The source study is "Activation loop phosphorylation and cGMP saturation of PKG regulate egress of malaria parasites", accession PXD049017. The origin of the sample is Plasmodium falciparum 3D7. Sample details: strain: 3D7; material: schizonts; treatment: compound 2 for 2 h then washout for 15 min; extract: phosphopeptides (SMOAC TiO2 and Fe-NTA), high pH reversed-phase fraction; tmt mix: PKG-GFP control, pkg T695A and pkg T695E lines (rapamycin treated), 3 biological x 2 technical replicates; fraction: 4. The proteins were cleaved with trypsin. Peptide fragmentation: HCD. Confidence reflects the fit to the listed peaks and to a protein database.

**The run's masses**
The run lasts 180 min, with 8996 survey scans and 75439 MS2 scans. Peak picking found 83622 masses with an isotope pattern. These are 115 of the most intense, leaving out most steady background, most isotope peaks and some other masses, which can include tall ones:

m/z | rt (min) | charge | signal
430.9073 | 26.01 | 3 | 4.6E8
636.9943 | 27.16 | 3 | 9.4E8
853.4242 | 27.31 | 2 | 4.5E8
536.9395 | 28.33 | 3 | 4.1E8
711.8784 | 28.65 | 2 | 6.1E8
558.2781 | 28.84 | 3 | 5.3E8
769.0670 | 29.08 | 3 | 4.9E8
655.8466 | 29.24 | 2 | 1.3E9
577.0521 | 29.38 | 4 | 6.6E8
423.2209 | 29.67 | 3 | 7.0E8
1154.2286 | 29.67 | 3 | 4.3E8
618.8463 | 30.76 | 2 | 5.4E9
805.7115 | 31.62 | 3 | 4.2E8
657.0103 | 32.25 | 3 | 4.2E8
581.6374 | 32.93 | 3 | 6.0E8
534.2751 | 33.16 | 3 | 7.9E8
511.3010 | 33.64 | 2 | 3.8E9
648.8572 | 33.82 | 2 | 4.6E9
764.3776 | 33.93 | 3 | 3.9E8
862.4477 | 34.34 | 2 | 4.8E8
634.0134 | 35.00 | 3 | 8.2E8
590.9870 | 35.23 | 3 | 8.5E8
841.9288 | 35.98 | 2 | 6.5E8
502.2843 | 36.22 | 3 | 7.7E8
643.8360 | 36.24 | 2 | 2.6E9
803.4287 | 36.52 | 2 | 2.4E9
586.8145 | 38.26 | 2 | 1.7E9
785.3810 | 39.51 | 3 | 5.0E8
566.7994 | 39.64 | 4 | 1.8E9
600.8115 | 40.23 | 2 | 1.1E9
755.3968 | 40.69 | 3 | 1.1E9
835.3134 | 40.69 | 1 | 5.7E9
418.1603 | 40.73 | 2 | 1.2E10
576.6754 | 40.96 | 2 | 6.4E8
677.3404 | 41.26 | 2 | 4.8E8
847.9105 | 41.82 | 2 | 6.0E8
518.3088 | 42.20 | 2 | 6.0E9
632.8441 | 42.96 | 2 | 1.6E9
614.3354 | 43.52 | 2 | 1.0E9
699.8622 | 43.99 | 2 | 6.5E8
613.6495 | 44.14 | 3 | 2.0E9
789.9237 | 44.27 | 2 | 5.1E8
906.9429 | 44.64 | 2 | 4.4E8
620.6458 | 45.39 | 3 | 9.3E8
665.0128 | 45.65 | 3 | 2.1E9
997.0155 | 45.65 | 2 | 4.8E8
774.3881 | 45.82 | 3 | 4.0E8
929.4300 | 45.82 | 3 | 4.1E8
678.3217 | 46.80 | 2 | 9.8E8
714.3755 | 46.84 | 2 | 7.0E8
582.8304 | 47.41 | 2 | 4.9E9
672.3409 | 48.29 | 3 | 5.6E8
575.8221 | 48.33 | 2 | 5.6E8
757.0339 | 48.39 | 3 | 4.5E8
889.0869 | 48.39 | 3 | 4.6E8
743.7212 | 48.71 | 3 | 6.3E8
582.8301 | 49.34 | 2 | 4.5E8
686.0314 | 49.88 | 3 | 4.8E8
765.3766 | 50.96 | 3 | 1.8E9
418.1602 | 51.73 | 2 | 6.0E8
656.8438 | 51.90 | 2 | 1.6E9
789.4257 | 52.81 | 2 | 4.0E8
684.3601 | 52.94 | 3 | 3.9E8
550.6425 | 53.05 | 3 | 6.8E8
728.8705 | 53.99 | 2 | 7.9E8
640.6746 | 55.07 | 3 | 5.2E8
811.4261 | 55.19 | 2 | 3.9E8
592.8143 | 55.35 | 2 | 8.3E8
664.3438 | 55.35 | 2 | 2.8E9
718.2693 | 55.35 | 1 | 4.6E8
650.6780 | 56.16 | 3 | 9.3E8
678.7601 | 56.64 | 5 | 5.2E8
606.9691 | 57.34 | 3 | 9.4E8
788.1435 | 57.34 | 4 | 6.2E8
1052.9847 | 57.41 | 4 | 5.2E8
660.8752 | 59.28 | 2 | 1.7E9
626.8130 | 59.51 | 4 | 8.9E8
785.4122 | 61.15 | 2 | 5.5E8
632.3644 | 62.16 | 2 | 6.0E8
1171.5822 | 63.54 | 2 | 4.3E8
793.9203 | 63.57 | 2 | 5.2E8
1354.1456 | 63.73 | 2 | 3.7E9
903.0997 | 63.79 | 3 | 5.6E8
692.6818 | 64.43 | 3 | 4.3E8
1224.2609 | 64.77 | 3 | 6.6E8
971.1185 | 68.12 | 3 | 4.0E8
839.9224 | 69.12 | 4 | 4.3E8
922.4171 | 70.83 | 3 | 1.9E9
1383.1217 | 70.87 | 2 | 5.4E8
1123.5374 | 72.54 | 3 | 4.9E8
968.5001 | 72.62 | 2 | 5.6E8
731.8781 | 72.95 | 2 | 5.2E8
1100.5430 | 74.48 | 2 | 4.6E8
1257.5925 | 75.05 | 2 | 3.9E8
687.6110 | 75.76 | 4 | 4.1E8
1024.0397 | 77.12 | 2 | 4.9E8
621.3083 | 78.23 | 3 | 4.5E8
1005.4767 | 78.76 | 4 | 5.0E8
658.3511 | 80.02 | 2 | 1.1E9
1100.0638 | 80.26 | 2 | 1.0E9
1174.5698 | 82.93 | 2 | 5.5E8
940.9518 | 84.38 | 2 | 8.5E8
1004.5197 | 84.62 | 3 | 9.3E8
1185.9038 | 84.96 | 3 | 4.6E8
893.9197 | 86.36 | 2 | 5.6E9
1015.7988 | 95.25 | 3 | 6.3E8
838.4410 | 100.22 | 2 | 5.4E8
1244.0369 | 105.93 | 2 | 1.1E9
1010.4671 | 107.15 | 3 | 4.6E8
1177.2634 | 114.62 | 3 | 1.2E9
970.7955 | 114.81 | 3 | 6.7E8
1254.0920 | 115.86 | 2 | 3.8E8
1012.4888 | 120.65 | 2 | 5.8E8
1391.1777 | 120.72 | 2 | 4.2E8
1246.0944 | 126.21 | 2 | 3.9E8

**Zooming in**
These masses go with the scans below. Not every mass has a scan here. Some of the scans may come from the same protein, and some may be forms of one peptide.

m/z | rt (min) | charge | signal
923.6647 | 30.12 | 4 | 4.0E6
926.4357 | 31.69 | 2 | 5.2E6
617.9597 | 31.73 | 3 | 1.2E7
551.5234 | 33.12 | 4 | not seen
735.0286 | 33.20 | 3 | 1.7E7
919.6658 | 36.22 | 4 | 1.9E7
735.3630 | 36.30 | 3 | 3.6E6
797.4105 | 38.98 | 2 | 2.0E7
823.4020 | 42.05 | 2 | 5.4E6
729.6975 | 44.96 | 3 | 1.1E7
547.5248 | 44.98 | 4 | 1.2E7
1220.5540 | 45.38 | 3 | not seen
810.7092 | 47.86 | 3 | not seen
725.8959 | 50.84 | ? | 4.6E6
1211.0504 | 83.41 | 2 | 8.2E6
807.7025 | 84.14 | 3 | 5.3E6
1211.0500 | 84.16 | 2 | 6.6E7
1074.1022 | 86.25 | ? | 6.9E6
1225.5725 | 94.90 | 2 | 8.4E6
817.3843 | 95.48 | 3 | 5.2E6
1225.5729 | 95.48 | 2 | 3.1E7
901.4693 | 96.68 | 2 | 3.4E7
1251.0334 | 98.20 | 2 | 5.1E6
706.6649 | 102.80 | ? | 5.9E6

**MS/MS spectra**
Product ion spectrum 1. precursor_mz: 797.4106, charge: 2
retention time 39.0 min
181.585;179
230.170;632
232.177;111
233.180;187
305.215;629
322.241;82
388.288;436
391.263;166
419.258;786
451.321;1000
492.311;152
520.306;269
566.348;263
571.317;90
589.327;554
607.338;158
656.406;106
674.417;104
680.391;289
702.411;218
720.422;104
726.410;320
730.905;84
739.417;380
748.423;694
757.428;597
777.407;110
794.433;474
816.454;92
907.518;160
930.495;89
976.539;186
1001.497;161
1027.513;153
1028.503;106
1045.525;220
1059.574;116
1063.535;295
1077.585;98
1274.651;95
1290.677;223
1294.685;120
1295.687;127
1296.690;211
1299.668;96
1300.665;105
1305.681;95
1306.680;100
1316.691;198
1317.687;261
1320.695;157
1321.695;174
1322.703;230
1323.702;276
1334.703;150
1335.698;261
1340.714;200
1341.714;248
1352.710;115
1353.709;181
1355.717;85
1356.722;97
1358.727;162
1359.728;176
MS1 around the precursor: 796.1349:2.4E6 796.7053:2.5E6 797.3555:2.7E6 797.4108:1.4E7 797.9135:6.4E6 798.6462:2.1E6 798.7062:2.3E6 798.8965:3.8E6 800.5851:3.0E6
Interpreted peaks:
- y1, 451.321
- y2, 566.348
- y3, 680.391
- y4, 794.433
- y5, 907.518
- b1, 419.258
- b2, 520.306
- y4-NH3, 777.407
- y6-H3PO4, 976.539
- y7-H3PO4, 1077.585
- b3-H3PO4, 589.327
- b4-H3PO4, 702.411
- b5-H3PO4, 816.454
- b6-H3PO4, 930.495
- b7-H3PO4, 1045.525
- a1, 391.263
- a2, 492.311
- precursor-H3PO4++, 748.423
- cleaved tag, 305.215
Candidates, best first:
1. (tmtpro)-NTS(ph)INNDK(tmtpro), very high, 99%

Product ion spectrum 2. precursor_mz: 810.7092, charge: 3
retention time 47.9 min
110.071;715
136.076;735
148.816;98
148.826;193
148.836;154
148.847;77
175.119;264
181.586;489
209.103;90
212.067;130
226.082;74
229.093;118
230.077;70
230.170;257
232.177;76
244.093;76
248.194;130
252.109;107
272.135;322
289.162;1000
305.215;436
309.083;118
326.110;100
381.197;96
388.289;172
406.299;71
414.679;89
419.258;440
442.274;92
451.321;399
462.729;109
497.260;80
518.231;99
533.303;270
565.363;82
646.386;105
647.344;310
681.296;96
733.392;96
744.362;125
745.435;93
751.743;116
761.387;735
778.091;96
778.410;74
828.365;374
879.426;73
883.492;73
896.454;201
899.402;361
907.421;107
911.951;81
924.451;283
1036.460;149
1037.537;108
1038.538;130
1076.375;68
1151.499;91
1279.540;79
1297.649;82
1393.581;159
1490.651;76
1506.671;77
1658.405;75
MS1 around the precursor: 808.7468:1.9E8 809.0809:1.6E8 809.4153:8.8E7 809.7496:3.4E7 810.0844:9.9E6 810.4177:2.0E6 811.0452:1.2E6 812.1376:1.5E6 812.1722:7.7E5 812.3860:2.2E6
Interpreted peaks:
- y1, 175.119
- y2, 289.162
- y4, 518.231
- y5, 681.296
- y6, 828.365
- y7, 899.402
- y8, 1036.460
- y10, 1279.540
- y11, 1393.581
- y12, 1506.671
- b1, 419.258
- b2, 533.303
- b3, 647.344
- b4, 761.387
- b5, 924.451
- b6, 1037.537
- y2-NH3, 272.135
- b4-NH3, 744.362
- b5-NH3, 907.421
- a4, 733.392
- a5, 896.454
- int. HA, 209.103
- int. NE-H2O, 226.082
- int. NN, 229.093
- int. ND, 230.077
- int. NE, 244.093
- int. NH, 252.109
- immonium H, 110.071
- immonium Y, 136.076
- cleaved tag, 305.215
- b6 isotope, 1038.538
Candidates, best first:
1. (tmtpro)-NNNNYINENHAFYNDNR, very high, 99%

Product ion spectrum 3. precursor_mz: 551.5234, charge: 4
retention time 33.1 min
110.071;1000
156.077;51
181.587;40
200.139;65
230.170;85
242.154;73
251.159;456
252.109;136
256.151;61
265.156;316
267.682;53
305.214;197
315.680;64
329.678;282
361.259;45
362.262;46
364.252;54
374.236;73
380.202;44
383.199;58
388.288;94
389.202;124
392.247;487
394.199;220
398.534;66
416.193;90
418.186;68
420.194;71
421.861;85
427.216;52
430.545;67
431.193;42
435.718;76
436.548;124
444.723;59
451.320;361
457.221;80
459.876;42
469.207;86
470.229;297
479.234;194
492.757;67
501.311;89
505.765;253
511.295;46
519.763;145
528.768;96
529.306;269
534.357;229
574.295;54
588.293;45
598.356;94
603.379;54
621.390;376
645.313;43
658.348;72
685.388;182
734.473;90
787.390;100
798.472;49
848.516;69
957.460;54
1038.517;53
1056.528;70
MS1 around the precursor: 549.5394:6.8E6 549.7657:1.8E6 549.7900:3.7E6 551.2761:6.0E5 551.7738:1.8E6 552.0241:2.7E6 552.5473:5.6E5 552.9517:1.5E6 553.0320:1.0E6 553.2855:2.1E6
Interpreted peaks:
- y1, 451.320
- y2, 598.356
- y3, 685.388
- y4, 798.472
- b1, 392.247
- b2, 529.306
- b2++, 265.156
- b3, 658.348
- b3++, 329.678
- b4, 787.390
- b4++, 394.199
- b8+++, 431.193
- b9+++, 469.207
- y2-CH4SO, 534.357
- y3-CH4SO, 621.390
- y4-CH4SO, 734.473
- y5-CH4SO, 848.516
- b2-H2O, 511.295
- b2-H2O++, 256.151
- b5-H3PO4++, 435.718
- b6-H3PO4, 957.460
- b6-H3PO4++, 479.234
- b7-H3PO4, 1056.528
- b7-H3PO4++, 528.768
- a1, 364.252
- a2, 501.311
- int. HN, 252.109
- immonium H, 110.071
- cleaved tag, 305.214
Candidates, best first:
1. (tmtpro)-SHEET(ph)SVHNLSM(ox)K(tmtpro), low, 50%
2. (tmtpro)-SHEETS(ph)VHNLSM(ox)K(tmtpro), low, 45%
The fragments leave the site open.

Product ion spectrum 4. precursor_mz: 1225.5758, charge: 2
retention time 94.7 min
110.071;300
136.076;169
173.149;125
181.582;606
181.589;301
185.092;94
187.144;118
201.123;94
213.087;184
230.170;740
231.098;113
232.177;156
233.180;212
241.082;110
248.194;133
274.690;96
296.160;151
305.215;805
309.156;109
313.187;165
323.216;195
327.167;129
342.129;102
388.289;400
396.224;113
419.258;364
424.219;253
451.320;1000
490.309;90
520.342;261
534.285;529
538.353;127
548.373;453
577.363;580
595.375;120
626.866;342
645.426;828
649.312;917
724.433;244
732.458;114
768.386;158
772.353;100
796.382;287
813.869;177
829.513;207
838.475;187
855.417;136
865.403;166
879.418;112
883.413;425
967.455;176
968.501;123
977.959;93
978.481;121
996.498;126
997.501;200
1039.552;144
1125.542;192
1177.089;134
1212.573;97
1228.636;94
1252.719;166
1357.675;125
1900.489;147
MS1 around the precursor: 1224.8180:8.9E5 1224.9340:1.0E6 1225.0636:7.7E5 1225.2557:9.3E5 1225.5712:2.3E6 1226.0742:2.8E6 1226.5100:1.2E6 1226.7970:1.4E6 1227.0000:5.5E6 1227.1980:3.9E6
Interpreted peaks:
- y1, 451.320
- b1, 419.258
- b2, 534.285
- b3, 649.312
- b4, 796.382
- b5, 883.413
- b6, 996.498
- b7, 1125.542
- b8, 1212.573
- y2-H3PO4, 520.342
- y3-H3PO4, 577.363
- y4-H3PO4, 724.433
- y5-H3PO4, 838.475
- y7-H3PO4, 1039.552
- y15-H3PO4++, 967.455
- b5-H2O, 865.403
- b6-H2O, 978.481
- a4, 768.386
- a5, 855.417
- a6, 968.501
- cleaved tag, 305.215
Candidates, best first:
1. (tmtpro)-NDDFSLESTSNNFGS(ph)K(tmtpro), very high, 98%

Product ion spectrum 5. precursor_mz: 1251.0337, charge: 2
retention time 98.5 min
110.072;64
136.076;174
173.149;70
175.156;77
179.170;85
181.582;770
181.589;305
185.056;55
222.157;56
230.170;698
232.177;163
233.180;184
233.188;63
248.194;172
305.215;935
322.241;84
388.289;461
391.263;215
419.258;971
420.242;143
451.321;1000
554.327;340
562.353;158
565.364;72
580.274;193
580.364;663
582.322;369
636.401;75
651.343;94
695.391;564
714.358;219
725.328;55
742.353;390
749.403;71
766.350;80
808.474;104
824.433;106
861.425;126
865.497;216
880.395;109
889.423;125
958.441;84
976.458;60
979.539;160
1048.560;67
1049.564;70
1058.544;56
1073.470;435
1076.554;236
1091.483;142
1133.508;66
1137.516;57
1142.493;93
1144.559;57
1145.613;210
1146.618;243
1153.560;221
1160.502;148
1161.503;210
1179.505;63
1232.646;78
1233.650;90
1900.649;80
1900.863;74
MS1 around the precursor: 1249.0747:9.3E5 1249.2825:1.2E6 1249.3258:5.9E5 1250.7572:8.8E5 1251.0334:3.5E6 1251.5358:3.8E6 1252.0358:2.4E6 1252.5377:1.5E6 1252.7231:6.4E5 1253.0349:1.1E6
Interpreted peaks:
- y1, 451.321
- y2, 580.364
- y3, 695.391
- y4, 808.474
- y5, 865.497
- y6, 979.539
- b1, 419.258
- b2, 582.322
- b3, 742.353
- b4, 889.423
- b5, 976.458
- b6, 1091.483
- y2-H2O, 562.353
- y7-H3PO4, 1048.560
- y8-H3PO4, 1145.613
- b3-NH3, 725.328
- b5-H2O, 958.441
- b6-H2O, 1073.470
- b7-H3PO4, 1160.502
- a1, 391.263
- a2, 554.327
- a3, 714.358
- a4, 861.425
- immonium Y, 136.076
- cleaved tag, 305.215
- y7-H3PO4 isotope, 1049.564
- y8-H3PO4 isotope, 1146.618
- b7-H3PO4 isotope, 1161.503
Candidates, best first:
1. (tmtpro)-NYC(cam)FSDS(ph)PS(ph)NGIDEK(tmtpro), high, 95%

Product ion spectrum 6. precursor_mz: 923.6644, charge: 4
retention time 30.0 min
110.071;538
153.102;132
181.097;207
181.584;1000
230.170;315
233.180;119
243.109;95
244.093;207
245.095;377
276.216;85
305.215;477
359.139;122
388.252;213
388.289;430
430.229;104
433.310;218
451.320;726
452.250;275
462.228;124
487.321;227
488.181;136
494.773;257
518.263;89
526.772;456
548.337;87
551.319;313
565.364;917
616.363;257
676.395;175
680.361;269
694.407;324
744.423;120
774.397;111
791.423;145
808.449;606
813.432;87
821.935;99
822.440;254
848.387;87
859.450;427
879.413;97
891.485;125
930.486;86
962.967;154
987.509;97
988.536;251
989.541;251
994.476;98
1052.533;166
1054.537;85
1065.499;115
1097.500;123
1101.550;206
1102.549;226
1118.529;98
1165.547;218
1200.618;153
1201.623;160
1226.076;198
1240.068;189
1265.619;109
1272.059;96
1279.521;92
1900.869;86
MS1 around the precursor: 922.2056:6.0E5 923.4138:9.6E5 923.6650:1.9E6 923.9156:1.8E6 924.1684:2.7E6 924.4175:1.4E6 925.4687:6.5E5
Interpreted peaks:
- y1, 451.320
- y2, 565.364
- y3, 694.407
- y4, 808.449
- y6, 1052.533
- y6++, 526.772
- b1, 452.250
- b2, 551.319
- b3, 680.361
- b6, 994.476
- b8, 1165.547
- y1-H2O, 433.310
- y2-NH3, 548.337
- y3-H2O, 676.395
- y4-NH3, 791.423
- y5-CH4SO, 891.485
- y6-CH4SO, 988.536
- y6-CH4SO++, 494.773
- y6-NH3++, 518.263
- b2-CH4SO, 487.321
- b3-CH4SO, 616.363
- b4-CH4SO, 744.423
- b5-CH4SO, 859.450
- b6-CH4SO, 930.486
- b7-CH4SO, 987.509
- b8-CH4SO, 1101.550
- b9-CH4SO, 1200.618
- int. AGN, 243.109
- int. DAG, 244.093
- int. PM(ox)N, 359.139
- int. NEPM(ox), 488.181
- immonium H, 110.071
- cleaved tag, 305.215
- y6-CH4SO isotope, 989.541
- b8-CH4SO isotope, 1102.549
- b9-CH4SO isotope, 1201.623
Candidates, best first:
1. (tmtpro)-M(ox)VEQDAGNVHS(ph)NNRDQNSNEPM(ox)NENK(tmtpro), low, 55%
2. (tmtpro)-M(ox)VEQDAGNVHSNNRDQNS(ph)NEPM(ox)NENK(tmtpro), very low, 30%
The fragments leave the site open.

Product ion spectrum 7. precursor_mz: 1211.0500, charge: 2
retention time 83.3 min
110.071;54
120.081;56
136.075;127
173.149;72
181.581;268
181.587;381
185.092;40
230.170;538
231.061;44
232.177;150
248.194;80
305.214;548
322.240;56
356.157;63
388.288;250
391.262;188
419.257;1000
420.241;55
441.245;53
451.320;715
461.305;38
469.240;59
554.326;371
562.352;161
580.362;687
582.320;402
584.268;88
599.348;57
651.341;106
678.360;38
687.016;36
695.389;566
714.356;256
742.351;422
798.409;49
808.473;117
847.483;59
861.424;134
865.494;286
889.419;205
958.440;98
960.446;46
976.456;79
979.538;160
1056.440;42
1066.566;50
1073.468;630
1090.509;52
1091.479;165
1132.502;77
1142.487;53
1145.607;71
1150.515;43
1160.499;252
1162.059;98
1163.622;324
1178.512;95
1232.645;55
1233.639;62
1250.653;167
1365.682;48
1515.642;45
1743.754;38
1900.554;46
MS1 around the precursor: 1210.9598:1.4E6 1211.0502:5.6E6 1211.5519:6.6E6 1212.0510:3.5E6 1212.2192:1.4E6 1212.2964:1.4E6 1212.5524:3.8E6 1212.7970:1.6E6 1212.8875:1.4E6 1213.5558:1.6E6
Compared with scan 5, the neutral mass is about 79.97 Da lighter. The peaks in common include scan 5's b5, b6, y1, y2, y3, y4, y5 and y6.
Interpreted peaks:
- y1, 451.320
- y2, 580.362
- y3, 695.389
- y4, 808.473
- y5, 865.494
- y6, 979.538
- y7, 1066.566
- y8, 1163.622
- b1, 419.257
- b2, 582.320
- b3, 742.351
- b4, 889.419
- b5, 976.456
- b6, 1091.479
- y2-H2O, 562.352
- y3-NH3, 678.360
- y5-H2O, 847.483
- y8-H2O, 1145.607
- y9-H3PO4, 1232.645
- b5-H2O, 958.440
- b6-H2O, 1073.468
- b7-H3PO4, 1160.499
- b11-H3PO4, 1515.642
- b13-H3PO4, 1743.754
- a1, 391.262
- a2, 554.326
- a3, 714.356
- a4, 861.424
- precursor-H3PO4++, 1162.059
- int. PS, 185.092
- int. PSNG, 356.157
- int. PSNGI, 469.240
- int. PSNGID, 584.268
- immonium F, 120.081
- immonium Y, 136.075
- cleaved tag, 305.214
- y9-H3PO4 isotope, 1233.639
Candidates, best first:
1. (tmtpro)-NYC(cam)FSDS(ph)PSNGIDEK(tmtpro), moderate, 80%
2. (tmtpro)-NYC(cam)FS(ph)DSPSNGIDEK(tmtpro), very low, 15%
The fragments leave the site open.

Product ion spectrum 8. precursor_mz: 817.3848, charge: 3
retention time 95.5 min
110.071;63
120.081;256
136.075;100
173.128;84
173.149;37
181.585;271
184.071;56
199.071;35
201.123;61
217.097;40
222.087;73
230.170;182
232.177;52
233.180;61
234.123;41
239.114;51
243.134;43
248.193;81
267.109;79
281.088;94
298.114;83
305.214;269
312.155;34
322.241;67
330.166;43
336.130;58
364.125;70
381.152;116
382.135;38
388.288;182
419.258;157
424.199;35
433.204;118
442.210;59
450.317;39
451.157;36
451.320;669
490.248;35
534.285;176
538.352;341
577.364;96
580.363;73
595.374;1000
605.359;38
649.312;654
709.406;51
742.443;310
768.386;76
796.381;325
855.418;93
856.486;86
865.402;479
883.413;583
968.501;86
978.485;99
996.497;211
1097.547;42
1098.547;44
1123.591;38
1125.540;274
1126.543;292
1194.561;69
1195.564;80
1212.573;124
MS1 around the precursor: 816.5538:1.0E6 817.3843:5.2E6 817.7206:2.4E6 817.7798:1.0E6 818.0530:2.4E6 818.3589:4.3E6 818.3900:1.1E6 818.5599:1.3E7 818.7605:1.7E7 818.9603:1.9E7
The same neutral mass as scan 4, in a different charge state. A modification may sit on another residue here, which would move the fragments between the two sites. The peaks in common include scan 4's b2, b3, b4, b5, b6, b7, b8 and y1.
Interpreted peaks:
- y1, 451.320
- y2, 538.352
- y3, 595.374
- y4, 742.443
- y5, 856.486
- b1, 419.258
- b2, 534.285
- b3, 649.312
- b4, 796.381
- b5, 883.413
- b6, 996.497
- b7, 1125.540
- b8, 1212.573
- y3-H2O, 577.364
- b5-H2O, 865.402
- b6-H2O, 978.485
- b8-H2O, 1194.561
- a4, 768.386
- a5, 855.418
- a6, 968.501
- a7, 1097.547
- int. SL-CO, 173.128
- int. SL, 201.123
- int. LE, 243.134
- int. SLE-H2O, 312.155
- int. SLE, 330.166
- immonium F, 120.081
- cleaved tag, 305.214
- a7 isotope, 1098.547
- b7 isotope, 1126.543
- b8-H2O isotope, 1195.564
Candidates, best first:
1. (tmtpro)-NDDFSLESTS(ph)NNFGSK(tmtpro), moderate, 80%
2. (tmtpro)-NDDFSLEST(ph)SNNFGSK(tmtpro), very low, 15%
3. (tmtpro)-NDDFSLES(ph)TSNNFGSK(tmtpro), very low, 5%
The fragments leave the site open.

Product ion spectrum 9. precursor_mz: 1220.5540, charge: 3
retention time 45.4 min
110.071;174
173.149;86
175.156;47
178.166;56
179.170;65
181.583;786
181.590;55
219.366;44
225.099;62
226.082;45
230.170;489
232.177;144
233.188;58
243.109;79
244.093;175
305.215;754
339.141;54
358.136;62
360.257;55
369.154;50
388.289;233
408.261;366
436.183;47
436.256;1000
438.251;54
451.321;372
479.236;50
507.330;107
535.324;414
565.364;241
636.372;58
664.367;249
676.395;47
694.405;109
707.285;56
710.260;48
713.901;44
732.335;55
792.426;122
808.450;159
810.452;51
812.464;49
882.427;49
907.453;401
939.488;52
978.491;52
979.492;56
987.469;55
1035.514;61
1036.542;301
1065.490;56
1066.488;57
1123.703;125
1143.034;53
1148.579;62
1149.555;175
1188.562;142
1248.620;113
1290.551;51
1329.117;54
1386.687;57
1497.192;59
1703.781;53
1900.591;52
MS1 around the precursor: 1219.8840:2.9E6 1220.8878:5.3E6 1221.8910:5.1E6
Interpreted peaks:
- y1, 451.321
- y2, 565.364
- y3, 694.405
- y4, 808.450
- y5, 939.488
- y6, 1036.542
- b1, 436.256
- b2, 535.324
- b3, 664.367
- b4, 792.426
- b5, 907.453
- b6, 978.491
- b7, 1035.514
- b8, 1149.555
- b9, 1248.620
- y3-H2O, 676.395
- a1, 408.261
- a2, 507.330
- a3, 636.372
- int. QN, 243.109
- int. QD, 244.093
- int. DQN, 358.136
- immonium H, 110.071
- cleaved tag, 305.215
- b6 isotope, 979.492
Candidates, best first:
1. (tmtpro)-MVEQDAGNVHS(ph)NNRDQNSNEPMNENK(tmtpro), moderate, 65%
2. (tmtpro)-MVEQDAGNVHSNNRDQNS(ph)NEPMNENK(tmtpro), very low, 30%
The fragments leave the site open.

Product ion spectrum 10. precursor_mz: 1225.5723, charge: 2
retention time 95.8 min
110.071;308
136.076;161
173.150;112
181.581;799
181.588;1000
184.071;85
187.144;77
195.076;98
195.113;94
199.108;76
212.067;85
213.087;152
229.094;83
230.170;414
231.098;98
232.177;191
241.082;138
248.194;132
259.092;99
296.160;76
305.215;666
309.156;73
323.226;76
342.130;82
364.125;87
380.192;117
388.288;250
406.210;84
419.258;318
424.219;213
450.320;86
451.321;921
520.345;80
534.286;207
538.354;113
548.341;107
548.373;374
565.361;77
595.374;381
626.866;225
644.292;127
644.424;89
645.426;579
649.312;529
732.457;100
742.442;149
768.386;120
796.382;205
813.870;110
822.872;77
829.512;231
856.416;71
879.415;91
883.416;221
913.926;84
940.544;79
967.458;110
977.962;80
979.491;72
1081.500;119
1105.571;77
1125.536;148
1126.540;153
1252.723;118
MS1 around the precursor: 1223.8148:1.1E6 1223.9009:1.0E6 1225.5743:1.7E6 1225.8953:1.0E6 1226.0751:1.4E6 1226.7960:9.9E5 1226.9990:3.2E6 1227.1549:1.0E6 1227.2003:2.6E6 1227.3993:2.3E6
Interpreted peaks:
- y1, 451.321
- y2, 538.354
- y3, 595.374
- y4, 742.442
- b1, 419.258
- b2, 534.286
- b3, 649.312
- b4, 796.382
- b5, 883.416
- b7, 1125.536
- y2-H2O, 520.345
- y15-H3PO4++, 967.458
- a4, 768.386
- cleaved tag, 305.215
- b7 isotope, 1126.540
Candidates, best first:
1. (tmtpro)-NDDFSLESTS(ph)NNFGSK(tmtpro), low, 40%
2. (tmtpro)-NDDFSLES(ph)TSNNFGSK(tmtpro), very low, 30%
3. (tmtpro)-NDDFSLEST(ph)SNNFGSK(tmtpro), very low, 25%
The fragments leave the site open.

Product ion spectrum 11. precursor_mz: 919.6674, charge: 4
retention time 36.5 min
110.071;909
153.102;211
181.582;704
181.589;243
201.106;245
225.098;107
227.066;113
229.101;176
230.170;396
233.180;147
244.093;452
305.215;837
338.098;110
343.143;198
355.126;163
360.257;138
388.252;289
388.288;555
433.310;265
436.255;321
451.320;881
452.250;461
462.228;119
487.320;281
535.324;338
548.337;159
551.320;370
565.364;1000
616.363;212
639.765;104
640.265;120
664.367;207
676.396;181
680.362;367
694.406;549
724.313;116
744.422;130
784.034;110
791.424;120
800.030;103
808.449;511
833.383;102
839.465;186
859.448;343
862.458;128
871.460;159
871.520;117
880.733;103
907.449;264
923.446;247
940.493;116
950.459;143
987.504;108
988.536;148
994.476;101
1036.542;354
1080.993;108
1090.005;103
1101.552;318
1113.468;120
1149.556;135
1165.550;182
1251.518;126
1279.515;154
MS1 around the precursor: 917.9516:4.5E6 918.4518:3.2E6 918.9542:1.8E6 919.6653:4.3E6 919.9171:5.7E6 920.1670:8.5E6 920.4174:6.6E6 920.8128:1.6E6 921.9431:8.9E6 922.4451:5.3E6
Interpreted peaks:
- y1, 451.320
- y2, 565.364
- y3, 694.406
- y4, 808.449
- y6, 1036.542
- b1, 452.250
- b2, 551.320
- b3, 680.362
- b5, 923.446
- b6, 994.476
- b8, 1165.550
- y1-H2O, 433.310
- y2-NH3, 548.337
- y3-H2O, 676.396
- y4-NH3, 791.424
- b2-CH4SO, 487.320
- b3-CH4SO, 616.363
- b4-CH4SO, 744.422
- b5-CH4SO, 859.448
- b7-CH4SO, 987.504
- b8-CH4SO, 1101.552
- int. DAG, 244.093
- int. PMN, 343.143
- immonium H, 110.071
- cleaved tag, 305.215
Candidates, best first:
1. (tmtpro)-M(ox)VEQDAGNVHS(ph)NNRDQNSNEPMNENK(tmtpro), low, 60%
2. (tmtpro)-M(ox)VEQDAGNVHSNNRDQNS(ph)NEPMNENK(tmtpro), very low, 30%
The fragments leave the site open.

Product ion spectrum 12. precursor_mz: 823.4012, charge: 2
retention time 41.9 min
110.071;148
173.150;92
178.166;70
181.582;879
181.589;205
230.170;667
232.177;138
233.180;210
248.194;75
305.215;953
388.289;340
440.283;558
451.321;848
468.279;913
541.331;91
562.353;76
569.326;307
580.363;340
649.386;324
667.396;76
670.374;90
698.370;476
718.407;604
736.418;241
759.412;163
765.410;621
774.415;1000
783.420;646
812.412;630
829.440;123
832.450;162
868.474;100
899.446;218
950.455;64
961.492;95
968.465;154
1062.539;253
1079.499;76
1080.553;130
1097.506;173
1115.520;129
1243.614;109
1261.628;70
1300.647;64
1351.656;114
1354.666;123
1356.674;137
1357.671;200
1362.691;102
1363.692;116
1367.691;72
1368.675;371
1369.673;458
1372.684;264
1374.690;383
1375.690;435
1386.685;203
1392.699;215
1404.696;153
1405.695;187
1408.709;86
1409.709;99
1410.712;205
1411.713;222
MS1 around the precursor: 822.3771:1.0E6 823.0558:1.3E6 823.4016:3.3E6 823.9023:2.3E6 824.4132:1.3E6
Interpreted peaks:
- y1, 451.321
- y2, 580.363
- b1, 468.279
- b2, 569.326
- b3, 698.370
- b4, 812.412
- b5, 899.446
- y2-H2O, 562.353
- y3-H3PO4, 649.386
- y4-H3PO4, 736.418
- y7-H3PO4, 1080.553
- b6-H3PO4, 968.465
- b7-H3PO4, 1097.506
- a1, 440.283
- a2, 541.331
- a3, 670.374
- precursor-H3PO4++, 774.415
- cleaved tag, 305.215
Candidates, best first:
1. (tmtpro)-YTENSS(ph)EK(tmtpro), high, 95%
2. (tmtpro)-YTENS(ph)SEK(tmtpro), very low, 5%
The fragments leave the site open.

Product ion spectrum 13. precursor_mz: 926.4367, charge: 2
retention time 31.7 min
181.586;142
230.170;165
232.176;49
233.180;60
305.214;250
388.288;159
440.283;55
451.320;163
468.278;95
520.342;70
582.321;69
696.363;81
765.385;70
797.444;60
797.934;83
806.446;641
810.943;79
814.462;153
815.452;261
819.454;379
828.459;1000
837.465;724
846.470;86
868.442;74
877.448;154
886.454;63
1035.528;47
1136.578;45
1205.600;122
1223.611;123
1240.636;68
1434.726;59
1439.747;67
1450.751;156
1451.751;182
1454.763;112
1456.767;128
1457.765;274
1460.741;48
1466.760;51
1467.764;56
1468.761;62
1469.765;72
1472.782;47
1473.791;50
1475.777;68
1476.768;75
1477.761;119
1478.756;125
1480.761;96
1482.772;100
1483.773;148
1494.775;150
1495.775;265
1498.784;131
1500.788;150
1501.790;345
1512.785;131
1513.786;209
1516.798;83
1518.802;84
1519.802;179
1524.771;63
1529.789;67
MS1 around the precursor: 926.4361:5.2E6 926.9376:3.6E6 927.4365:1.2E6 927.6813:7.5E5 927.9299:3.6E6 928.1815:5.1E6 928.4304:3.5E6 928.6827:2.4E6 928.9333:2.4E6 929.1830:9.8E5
Interpreted peaks:
- y1, 451.320
- b1, 468.278
- b2, 582.321
- b3, 696.363
- y2-H3PO4, 520.342
- b4-H3PO4, 765.385
- b6-H3PO4, 1035.528
- b7-H3PO4, 1136.578
- a1, 440.283
- precursor-H3PO4++, 877.448
- cleaved tag, 305.214
Candidates, best first:
1. (tmtpro)-YNNS(ph)RNTS(ph)K(tmtpro), high, 85%
2. (tmtpro)-YNNSRNT(ph)S(ph)K(tmtpro), very low, 5%
The fragments leave the site open.

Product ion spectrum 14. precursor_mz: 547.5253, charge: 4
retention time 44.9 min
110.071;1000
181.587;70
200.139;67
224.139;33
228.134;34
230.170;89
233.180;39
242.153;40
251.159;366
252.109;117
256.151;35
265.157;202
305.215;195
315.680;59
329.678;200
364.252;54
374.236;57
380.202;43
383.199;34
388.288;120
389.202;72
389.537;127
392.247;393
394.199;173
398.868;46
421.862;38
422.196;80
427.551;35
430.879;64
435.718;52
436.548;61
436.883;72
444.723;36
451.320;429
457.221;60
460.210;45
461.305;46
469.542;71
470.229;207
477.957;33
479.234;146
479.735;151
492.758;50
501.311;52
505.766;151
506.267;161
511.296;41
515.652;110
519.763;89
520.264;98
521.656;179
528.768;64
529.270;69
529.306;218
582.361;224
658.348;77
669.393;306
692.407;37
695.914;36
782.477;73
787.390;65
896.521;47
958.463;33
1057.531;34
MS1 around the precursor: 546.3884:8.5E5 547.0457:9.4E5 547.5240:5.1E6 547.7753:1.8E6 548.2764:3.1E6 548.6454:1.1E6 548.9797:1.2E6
Interpreted peaks:
- y1, 451.320
- y2, 582.361
- y3, 669.393
- y4, 782.477
- y5, 896.521
- b1, 392.247
- b2, 529.306
- b2++, 265.157
- b3, 658.348
- b3++, 329.678
- b4, 787.390
- b4++, 394.199
- b5++, 444.723
- b2-H2O, 511.296
- b2-H2O++, 256.151
- b5-H2O++, 435.718
- b6-H3PO4++, 479.234
- b7-H3PO4++, 528.768
- a1, 364.252
- a2, 501.311
- int. NL-CO, 200.139
- int. NL, 228.134
- int. HN, 252.109
- immonium H, 110.071
- cleaved tag, 305.215
- b6-H3PO4++ isotope, 479.735
- b7-H3PO4++ isotope, 529.270
Candidates, best first:
1. (tmtpro)-SHEETS(ph)VHNLSMK(tmtpro), low, 50%
2. (tmtpro)-SHEET(ph)SVHNLSMK(tmtpro), low, 45%
The fragments leave the site open.

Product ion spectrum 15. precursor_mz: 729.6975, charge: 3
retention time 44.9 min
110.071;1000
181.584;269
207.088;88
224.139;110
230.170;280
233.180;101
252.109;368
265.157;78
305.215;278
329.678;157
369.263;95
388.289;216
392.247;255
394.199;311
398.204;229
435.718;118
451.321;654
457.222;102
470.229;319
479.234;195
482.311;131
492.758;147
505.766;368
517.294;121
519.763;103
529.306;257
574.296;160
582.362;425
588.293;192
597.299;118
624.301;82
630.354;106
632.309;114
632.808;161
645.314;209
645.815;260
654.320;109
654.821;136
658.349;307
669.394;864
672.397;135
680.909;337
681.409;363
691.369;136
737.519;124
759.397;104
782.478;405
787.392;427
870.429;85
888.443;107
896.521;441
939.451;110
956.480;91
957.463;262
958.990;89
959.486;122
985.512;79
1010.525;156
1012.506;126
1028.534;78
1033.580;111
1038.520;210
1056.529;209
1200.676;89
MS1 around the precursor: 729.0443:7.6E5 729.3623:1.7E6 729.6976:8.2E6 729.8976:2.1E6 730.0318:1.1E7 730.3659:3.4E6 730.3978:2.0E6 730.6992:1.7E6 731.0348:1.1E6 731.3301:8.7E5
Interpreted peaks:
- y1, 451.321
- y2, 582.362
- y3, 669.394
- y4, 782.478
- y5, 896.521
- y6, 1033.580
- y6++, 517.294
- b1, 392.247
- b2, 529.306
- b2++, 265.157
- b3, 658.349
- b3++, 329.678
- b4, 787.392
- b4++, 394.199
- b5, 888.443
- b5-H2O, 870.429
- b5-H2O++, 435.718
- b6-H3PO4, 957.463
- b6-H3PO4++, 479.234
- b7-H3PO4, 1056.529
- b8-H3PO4++, 597.299
- b9-H3PO4++, 654.320
- a3, 630.354
- a4, 759.397
- int. HN, 252.109
- immonium H, 110.071
- cleaved tag, 305.215
- b9-H3PO4++ isotope, 654.821
Candidates, best first:
1. (tmtpro)-SHEETS(ph)VHNLSMK(tmtpro), moderate, 80%
2. (tmtpro)-SHEET(ph)SVHNLSMK(tmtpro), very low, 20%
The fragments leave the site open.

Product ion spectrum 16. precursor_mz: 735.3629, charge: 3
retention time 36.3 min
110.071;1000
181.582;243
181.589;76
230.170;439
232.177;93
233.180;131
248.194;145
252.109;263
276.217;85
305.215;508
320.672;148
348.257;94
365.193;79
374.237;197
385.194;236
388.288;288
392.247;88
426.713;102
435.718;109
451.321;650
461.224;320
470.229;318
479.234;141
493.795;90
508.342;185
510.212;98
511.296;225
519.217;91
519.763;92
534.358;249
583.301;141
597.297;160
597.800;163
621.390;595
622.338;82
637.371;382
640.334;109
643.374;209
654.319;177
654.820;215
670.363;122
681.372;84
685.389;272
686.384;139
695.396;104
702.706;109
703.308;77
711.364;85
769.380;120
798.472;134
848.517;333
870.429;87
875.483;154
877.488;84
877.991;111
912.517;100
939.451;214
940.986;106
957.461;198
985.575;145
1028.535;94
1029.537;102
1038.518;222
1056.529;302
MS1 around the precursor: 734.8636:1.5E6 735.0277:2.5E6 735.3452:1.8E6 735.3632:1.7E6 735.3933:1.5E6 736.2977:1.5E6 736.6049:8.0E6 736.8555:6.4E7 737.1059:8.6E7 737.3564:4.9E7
Interpreted peaks:
- y1, 451.321
- y3, 685.389
- y4, 798.472
- y5, 912.517
- b9++, 703.308
- y2-CH4SO, 534.358
- y3-CH4SO, 621.390
- y5-CH4SO, 848.517
- y6-CH4SO, 985.575
- b2-H3PO4, 511.296
- b3-H3PO4, 640.334
- b3-H3PO4++, 320.672
- b4-H3PO4, 769.380
- b4-H3PO4++, 385.194
- b5-H3PO4, 870.429
- b5-H3PO4++, 435.718
- b6-H3PO4, 957.461
- b6-H3PO4++, 479.234
- b6-H2O++, 519.217
- b7-H3PO4, 1056.529
- b8-H3PO4++, 597.297
- b9-H3PO4++, 654.319
- int. HNL, 365.193
- immonium H, 110.071
- cleaved tag, 305.215
- b8-H3PO4++ isotope, 597.800
- b9-H3PO4++ isotope, 654.820
Candidates, best first:
1. (tmtpro)-S(ph)HEETSVHNLSM(ox)K(tmtpro) via the M+1 peak, very high, 99%

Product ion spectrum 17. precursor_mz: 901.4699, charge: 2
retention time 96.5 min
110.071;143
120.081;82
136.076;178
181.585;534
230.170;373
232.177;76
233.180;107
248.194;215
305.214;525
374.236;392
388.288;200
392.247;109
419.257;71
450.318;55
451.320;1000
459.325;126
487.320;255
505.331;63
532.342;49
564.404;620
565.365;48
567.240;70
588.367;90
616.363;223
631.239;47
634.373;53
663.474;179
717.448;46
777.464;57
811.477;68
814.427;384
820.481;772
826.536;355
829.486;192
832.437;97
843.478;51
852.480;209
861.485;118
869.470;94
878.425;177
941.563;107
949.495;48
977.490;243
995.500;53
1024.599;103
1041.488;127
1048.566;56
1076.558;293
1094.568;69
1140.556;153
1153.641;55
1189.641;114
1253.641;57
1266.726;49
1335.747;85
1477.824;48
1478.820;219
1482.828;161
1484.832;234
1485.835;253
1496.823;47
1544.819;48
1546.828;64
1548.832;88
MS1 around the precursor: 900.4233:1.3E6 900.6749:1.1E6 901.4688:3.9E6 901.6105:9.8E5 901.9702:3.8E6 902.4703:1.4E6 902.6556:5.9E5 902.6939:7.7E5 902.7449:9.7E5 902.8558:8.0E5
Interpreted peaks:
- y1, 451.320
- y2, 564.404
- y3, 663.474
- y4, 826.536
- y5, 941.563
- y6-CH4SO, 1024.599
- y7-CH4SO, 1153.641
- y8-CH4SO, 1266.726
- b2-H3PO4, 487.320
- b3-H3PO4, 616.363
- b5-H3PO4, 878.425
- b6-H3PO4, 1041.488
- b7-H3PO4, 1140.556
- b8-H3PO4, 1253.641
- precursor-H3PO4++, 852.480
- precursor-CH4SO++, 869.470
- immonium Y, 136.076
- cleaved tag, 305.214
Candidates, best first:
1. (tmtpro)-S(ph)LEM(ox)DYVLK(tmtpro), very high, 99%

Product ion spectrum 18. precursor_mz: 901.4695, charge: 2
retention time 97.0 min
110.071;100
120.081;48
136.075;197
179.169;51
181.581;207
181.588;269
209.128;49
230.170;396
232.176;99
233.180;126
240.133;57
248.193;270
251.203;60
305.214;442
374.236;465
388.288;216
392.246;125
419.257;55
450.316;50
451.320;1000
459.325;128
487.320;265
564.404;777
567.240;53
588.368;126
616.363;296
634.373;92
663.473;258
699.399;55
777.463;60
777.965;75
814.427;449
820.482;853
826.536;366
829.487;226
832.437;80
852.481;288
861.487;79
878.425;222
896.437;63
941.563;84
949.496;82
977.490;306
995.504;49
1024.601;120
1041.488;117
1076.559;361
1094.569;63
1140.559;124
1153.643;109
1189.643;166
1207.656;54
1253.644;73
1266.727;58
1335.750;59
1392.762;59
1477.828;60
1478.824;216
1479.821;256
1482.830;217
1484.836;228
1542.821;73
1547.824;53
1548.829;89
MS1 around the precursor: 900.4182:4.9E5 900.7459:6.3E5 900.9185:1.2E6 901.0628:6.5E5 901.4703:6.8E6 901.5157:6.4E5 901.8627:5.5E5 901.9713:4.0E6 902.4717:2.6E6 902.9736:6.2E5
The same precursor as scan 17 and at about the same time. Shared peaks include that scan's y1, y2, y3, y4 and y5.
Interpreted peaks:
- y1, 451.320
- y2, 564.404
- y3, 663.473
- y4, 826.536
- y5, 941.563
- y6-CH4SO, 1024.601
- y7-CH4SO, 1153.643
- y8-CH4SO, 1266.727
- b2-H3PO4, 487.320
- b3-H3PO4, 616.363
- b5-H3PO4, 878.425
- b6-H3PO4, 1041.488
- b7-H3PO4, 1140.559
- b8-H3PO4, 1253.644
- precursor-H3PO4++, 852.481
- immonium Y, 136.075
- cleaved tag, 305.214
Candidates, best first:
1. (tmtpro)-S(ph)LEM(ox)DYVLK(tmtpro), very high, 99%

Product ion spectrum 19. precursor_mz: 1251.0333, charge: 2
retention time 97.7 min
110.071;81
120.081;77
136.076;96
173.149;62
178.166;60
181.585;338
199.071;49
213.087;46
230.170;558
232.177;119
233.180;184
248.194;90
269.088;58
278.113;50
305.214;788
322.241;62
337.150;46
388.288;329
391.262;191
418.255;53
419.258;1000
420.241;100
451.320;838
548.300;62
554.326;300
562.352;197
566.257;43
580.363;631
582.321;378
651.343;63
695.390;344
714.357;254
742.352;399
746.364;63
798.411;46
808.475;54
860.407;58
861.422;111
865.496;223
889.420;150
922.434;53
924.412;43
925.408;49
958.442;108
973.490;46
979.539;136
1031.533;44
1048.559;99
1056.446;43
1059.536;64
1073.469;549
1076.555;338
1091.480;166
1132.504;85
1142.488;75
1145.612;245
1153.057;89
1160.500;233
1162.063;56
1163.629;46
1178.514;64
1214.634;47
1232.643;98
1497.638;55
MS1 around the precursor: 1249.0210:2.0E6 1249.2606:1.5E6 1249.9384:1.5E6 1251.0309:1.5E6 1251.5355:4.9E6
The same precursor as scan 5. Recurring here: that scan's b4, b6, y1, y2, y3, y4, y5 and y6.
Interpreted peaks:
- y1, 451.320
- y2, 580.363
- y3, 695.390
- y4, 808.475
- y5, 865.496
- y6, 979.539
- b1, 419.258
- b2, 582.321
- b3, 742.352
- b4, 889.420
- b6, 1091.480
- y2-H2O, 562.352
- y7-H3PO4, 1048.559
- y8-H3PO4, 1145.612
- b5-H2O, 958.442
- b6-H2O, 1073.469
- b7-H3PO4, 1160.500
- a1, 391.262
- a2, 554.326
- a3, 714.357
- a4, 861.422
- immonium F, 120.081
- immonium Y, 136.076
- cleaved tag, 305.214
Candidates, best first:
1. (tmtpro)-NYC(cam)FSDS(ph)PS(ph)NGIDEK(tmtpro), moderate, 70%
2. (tmtpro)-NYC(cam)FS(ph)DSPS(ph)NGIDEK(tmtpro), very low, 25%
The fragments leave the site open.

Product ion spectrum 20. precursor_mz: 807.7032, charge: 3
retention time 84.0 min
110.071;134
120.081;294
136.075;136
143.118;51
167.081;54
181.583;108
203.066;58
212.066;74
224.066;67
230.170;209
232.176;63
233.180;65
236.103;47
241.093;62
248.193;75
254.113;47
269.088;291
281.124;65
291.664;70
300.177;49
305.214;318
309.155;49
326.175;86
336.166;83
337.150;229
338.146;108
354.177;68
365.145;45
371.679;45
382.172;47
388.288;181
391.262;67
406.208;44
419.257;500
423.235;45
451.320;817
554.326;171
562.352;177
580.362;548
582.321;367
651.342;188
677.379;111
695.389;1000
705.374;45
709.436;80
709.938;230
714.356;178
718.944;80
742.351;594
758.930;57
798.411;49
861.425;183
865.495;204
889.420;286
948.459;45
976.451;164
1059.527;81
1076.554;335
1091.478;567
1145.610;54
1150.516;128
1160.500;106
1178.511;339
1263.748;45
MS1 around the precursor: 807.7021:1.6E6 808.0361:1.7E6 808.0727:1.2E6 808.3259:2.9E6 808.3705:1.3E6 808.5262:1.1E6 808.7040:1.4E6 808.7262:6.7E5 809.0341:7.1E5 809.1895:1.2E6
Compared with scan 5, the neutral mass is about 79.97 Da lighter. Recurring here: scan 5's b3, b4, b5, b6, y1, y2, y3 and y5.
Interpreted peaks:
- y1, 451.320
- y2, 580.362
- y3, 695.389
- y5, 865.495
- b1, 419.257
- b2, 582.321
- b3, 742.351
- b4, 889.420
- b5, 976.451
- b6, 1091.478
- b7, 1178.511
- y2-H2O, 562.352
- y3-H2O, 677.379
- y8-H3PO4, 1145.610
- b7-H2O, 1160.500
- a1, 391.262
- a2, 554.326
- a3, 714.356
- a4, 861.425
- a5, 948.459
- a7, 1150.516
- int. SD, 203.066
- immonium F, 120.081
- immonium Y, 136.075
- cleaved tag, 305.214
Candidates, best first:
1. (tmtpro)-NYC(cam)FSDSPS(ph)NGIDEK(tmtpro), high, 90%
2. (tmtpro)-NYC(cam)FSDS(ph)PSNGIDEK(tmtpro), very low, 5%
The fragments leave the site open.

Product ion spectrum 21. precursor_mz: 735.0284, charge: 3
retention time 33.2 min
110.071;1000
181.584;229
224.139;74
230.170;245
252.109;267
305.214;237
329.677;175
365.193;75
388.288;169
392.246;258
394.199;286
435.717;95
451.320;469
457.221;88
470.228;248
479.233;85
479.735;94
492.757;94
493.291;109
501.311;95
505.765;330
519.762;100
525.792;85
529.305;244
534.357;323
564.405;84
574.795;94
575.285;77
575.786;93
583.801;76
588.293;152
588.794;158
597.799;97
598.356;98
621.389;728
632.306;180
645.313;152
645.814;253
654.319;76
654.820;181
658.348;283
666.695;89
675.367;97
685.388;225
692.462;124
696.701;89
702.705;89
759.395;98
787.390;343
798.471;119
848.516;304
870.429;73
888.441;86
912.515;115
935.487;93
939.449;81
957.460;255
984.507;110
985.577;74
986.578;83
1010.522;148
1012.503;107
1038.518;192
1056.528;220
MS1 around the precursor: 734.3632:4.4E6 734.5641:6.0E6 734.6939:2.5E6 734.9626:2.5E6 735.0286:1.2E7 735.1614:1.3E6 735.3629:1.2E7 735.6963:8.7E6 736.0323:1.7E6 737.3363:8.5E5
Interpreted peaks:
- y1, 451.320
- y2, 598.356
- y3, 685.388
- y4, 798.471
- y5, 912.515
- b1, 392.246
- b2, 529.305
- b3, 658.348
- b3++, 329.677
- b4, 787.390
- b4++, 394.199
- b5, 888.441
- y2-CH4SO, 534.357
- y3-CH4SO, 621.389
- y5-CH4SO, 848.516
- y6-CH4SO, 985.577
- b5-H2O, 870.429
- b5-H2O++, 435.717
- b6-H3PO4, 957.460
- b6-H3PO4++, 479.233
- b7-H3PO4, 1056.528
- b9-H3PO4++, 654.319
- a2, 501.311
- a4, 759.395
- int. HN, 252.109
- int. HNL, 365.193
- immonium H, 110.071
- cleaved tag, 305.214
- b6-H3PO4++ isotope, 479.735
- y6-CH4SO isotope, 986.578
Candidates, best first:
1. (tmtpro)-SHEETS(ph)VHNLSM(ox)K(tmtpro), moderate, 75%
2. (tmtpro)-SHEET(ph)SVHNLSM(ox)K(tmtpro), very low, 25%
The fragments leave the site open.

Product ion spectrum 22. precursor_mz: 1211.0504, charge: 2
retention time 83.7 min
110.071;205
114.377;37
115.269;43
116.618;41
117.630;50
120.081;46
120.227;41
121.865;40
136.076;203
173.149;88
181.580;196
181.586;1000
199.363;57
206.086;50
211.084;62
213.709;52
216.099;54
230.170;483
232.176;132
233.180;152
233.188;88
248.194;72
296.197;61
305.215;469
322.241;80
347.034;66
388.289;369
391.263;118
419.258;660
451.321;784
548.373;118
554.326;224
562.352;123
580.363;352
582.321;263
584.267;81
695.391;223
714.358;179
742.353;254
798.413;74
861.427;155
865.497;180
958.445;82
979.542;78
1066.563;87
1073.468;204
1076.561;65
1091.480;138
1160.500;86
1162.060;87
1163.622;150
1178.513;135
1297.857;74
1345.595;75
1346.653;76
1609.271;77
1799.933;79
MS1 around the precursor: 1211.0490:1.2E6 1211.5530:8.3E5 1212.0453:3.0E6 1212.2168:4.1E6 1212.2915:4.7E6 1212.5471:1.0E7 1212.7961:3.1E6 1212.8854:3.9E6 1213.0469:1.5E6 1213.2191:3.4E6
Same neutral mass as scan 20, at another charge and at about the same time. A modification may sit on another residue here, which would move the fragments between the two sites. Recurring here: that scan's b1, b2, b3, b6, y1, y2, y3 and y5.
Interpreted peaks:
- y1, 451.321
- y2, 580.363
- y3, 695.391
- y5, 865.497
- y6, 979.542
- y7, 1066.563
- y8, 1163.622
- b1, 419.258
- b2, 582.321
- b3, 742.353
- b6, 1091.480
- y2-H2O, 562.352
- b5-H2O, 958.445
- b6-H2O, 1073.468
- b7-H3PO4, 1160.500
- a1, 391.263
- a2, 554.326
- a3, 714.358
- precursor-H3PO4++, 1162.060
- int. PSNGID, 584.267
- immonium F, 120.081
- immonium Y, 136.076
- cleaved tag, 305.215
Candidates, best first:
1. (tmtpro)-NYC(cam)FSDS(ph)PSNGIDEK(tmtpro), high, 95%

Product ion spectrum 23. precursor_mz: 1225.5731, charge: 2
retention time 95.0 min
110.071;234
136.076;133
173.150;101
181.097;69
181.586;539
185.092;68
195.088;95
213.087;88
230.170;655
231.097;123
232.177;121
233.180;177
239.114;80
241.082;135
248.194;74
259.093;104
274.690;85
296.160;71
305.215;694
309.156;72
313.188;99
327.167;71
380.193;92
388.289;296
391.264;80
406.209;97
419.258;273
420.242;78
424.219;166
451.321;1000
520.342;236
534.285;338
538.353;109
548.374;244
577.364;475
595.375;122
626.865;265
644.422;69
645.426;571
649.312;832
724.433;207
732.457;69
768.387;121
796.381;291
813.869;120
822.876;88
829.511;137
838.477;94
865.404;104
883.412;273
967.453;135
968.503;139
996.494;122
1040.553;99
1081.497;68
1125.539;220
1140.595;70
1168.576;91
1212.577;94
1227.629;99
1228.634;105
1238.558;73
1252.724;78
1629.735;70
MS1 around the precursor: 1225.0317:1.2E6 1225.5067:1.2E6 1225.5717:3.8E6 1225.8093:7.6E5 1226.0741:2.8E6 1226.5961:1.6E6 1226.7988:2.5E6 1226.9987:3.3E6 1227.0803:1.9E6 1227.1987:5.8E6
Same precursor as scan 4 and at about the same time. Shared peaks include scan 4's b2, b3, b4, b5, b6, b7, b8 and y1.
Interpreted peaks:
- y1, 451.321
- b1, 419.258
- b2, 534.285
- b3, 649.312
- b4, 796.381
- b5, 883.412
- b6, 996.494
- b7, 1125.539
- b8, 1212.577
- y2-H3PO4, 520.342
- y3-H3PO4, 577.364
- y4-H3PO4, 724.433
- y5-H3PO4, 838.477
- y8-H3PO4, 1140.595
- y9-H3PO4, 1227.629
- y15-H3PO4++, 967.453
- b5-H2O, 865.404
- a1, 391.264
- a4, 768.387
- a6, 968.503
- cleaved tag, 305.215
- y9-H3PO4 isotope, 1228.634
Candidates, best first:
1. (tmtpro)-NDDFSLESTSNNFGS(ph)K(tmtpro), very high, 98%

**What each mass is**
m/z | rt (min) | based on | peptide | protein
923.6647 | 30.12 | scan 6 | (tmtpro)-M(ox)VEQDAGNVHS(ph)NNRDQNSNEPM(ox)NENK(tmtpro) (site uncertain) | Uncharacterized protein (Q8IJP6)
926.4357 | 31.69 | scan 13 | (tmtpro)-YNNS(ph)RNTS(ph)K(tmtpro) (site uncertain) | Btz domain-containing protein (Q8ILU2)
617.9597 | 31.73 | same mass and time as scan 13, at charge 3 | (tmtpro)-YNNS(ph)RNTS(ph)K(tmtpro) (site uncertain) | Btz domain-containing protein (Q8ILU2)
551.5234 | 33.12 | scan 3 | (tmtpro)-SHEET(ph)SVHNLSM(ox)K(tmtpro) (site uncertain) | Uncharacterized protein (Q8IJP6)
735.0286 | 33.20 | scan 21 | (tmtpro)-SHEETS(ph)VHNLSM(ox)K(tmtpro) (site uncertain) | Uncharacterized protein (Q8IJP6)
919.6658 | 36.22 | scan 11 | (tmtpro)-M(ox)VEQDAGNVHS(ph)NNRDQNSNEPMNENK(tmtpro) (site uncertain) | Uncharacterized protein (Q8IJP6)
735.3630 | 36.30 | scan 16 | (tmtpro)-S(ph)HEETSVHNLSM(ox)K(tmtpro) via the M+1 peak | Uncharacterized protein (Q8IJP6)
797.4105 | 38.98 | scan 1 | (tmtpro)-NTS(ph)INNDK(tmtpro) | Btz domain-containing protein (Q8ILU2)
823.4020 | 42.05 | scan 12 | (tmtpro)-YTENSS(ph)EK(tmtpro) (site uncertain) | Btz domain-containing protein (Q8ILU2)
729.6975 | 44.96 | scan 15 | (tmtpro)-SHEETS(ph)VHNLSMK(tmtpro) (site uncertain) | Uncharacterized protein (Q8IJP6)
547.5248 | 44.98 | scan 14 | (tmtpro)-SHEETS(ph)VHNLSMK(tmtpro) (site uncertain) | Uncharacterized protein (Q8IJP6)
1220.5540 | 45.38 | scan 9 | (tmtpro)-MVEQDAGNVHS(ph)NNRDQNSNEPMNENK(tmtpro) (site uncertain) | Uncharacterized protein (Q8IJP6)
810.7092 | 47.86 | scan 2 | (tmtpro)-NNNNYINENHAFYNDNR | Btz domain-containing protein (Q8ILU2)
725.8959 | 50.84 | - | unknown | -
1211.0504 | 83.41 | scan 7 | (tmtpro)-NYC(cam)FSDS(ph)PSNGIDEK(tmtpro) (site uncertain) | Uncharacterized protein (Q8IJP6)
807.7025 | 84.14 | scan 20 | (tmtpro)-NYC(cam)FSDSPS(ph)NGIDEK(tmtpro) (site uncertain) | Uncharacterized protein (Q8IJP6)
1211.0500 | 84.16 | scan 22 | (tmtpro)-NYC(cam)FSDS(ph)PSNGIDEK(tmtpro) | Uncharacterized protein (Q8IJP6)
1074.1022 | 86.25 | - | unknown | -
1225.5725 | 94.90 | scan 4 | (tmtpro)-NDDFSLESTSNNFGS(ph)K(tmtpro) | Uncharacterized protein (Q8IJP6)
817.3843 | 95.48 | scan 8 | (tmtpro)-NDDFSLESTS(ph)NNFGSK(tmtpro) (site uncertain) | Uncharacterized protein (Q8IJP6)
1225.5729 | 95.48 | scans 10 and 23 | (tmtpro)-NDDFSLESTSNNFGS(ph)K(tmtpro) | Uncharacterized protein (Q8IJP6)
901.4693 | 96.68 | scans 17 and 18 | (tmtpro)-S(ph)LEM(ox)DYVLK(tmtpro) | Uncharacterized protein (Q8IJP6)
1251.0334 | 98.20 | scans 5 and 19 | (tmtpro)-NYC(cam)FSDS(ph)PS(ph)NGIDEK(tmtpro) | Uncharacterized protein (Q8IJP6)
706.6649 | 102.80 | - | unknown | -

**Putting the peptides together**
- Scans 1, 2, 12 and 13: 4 peptides of Btz domain-containing protein (PF3D7_1415400, Q8ILU2). These scans cover residues 968-975, 989-997, 1292-1299 and 1342-1358 of its 1474 residues.
- Scans 3, 4, 5, 6, 7, 8, 9, 10, 11, 14, 15, 16, 17, 18, 19, 20, 21, 22 and 23: 5 peptides of Uncharacterized protein (PF3D7_1014900, Q8IJP6). These scans cover residues 13-28, 65-79, 82-90, 132-144 and 281-306 of its 2279 residues.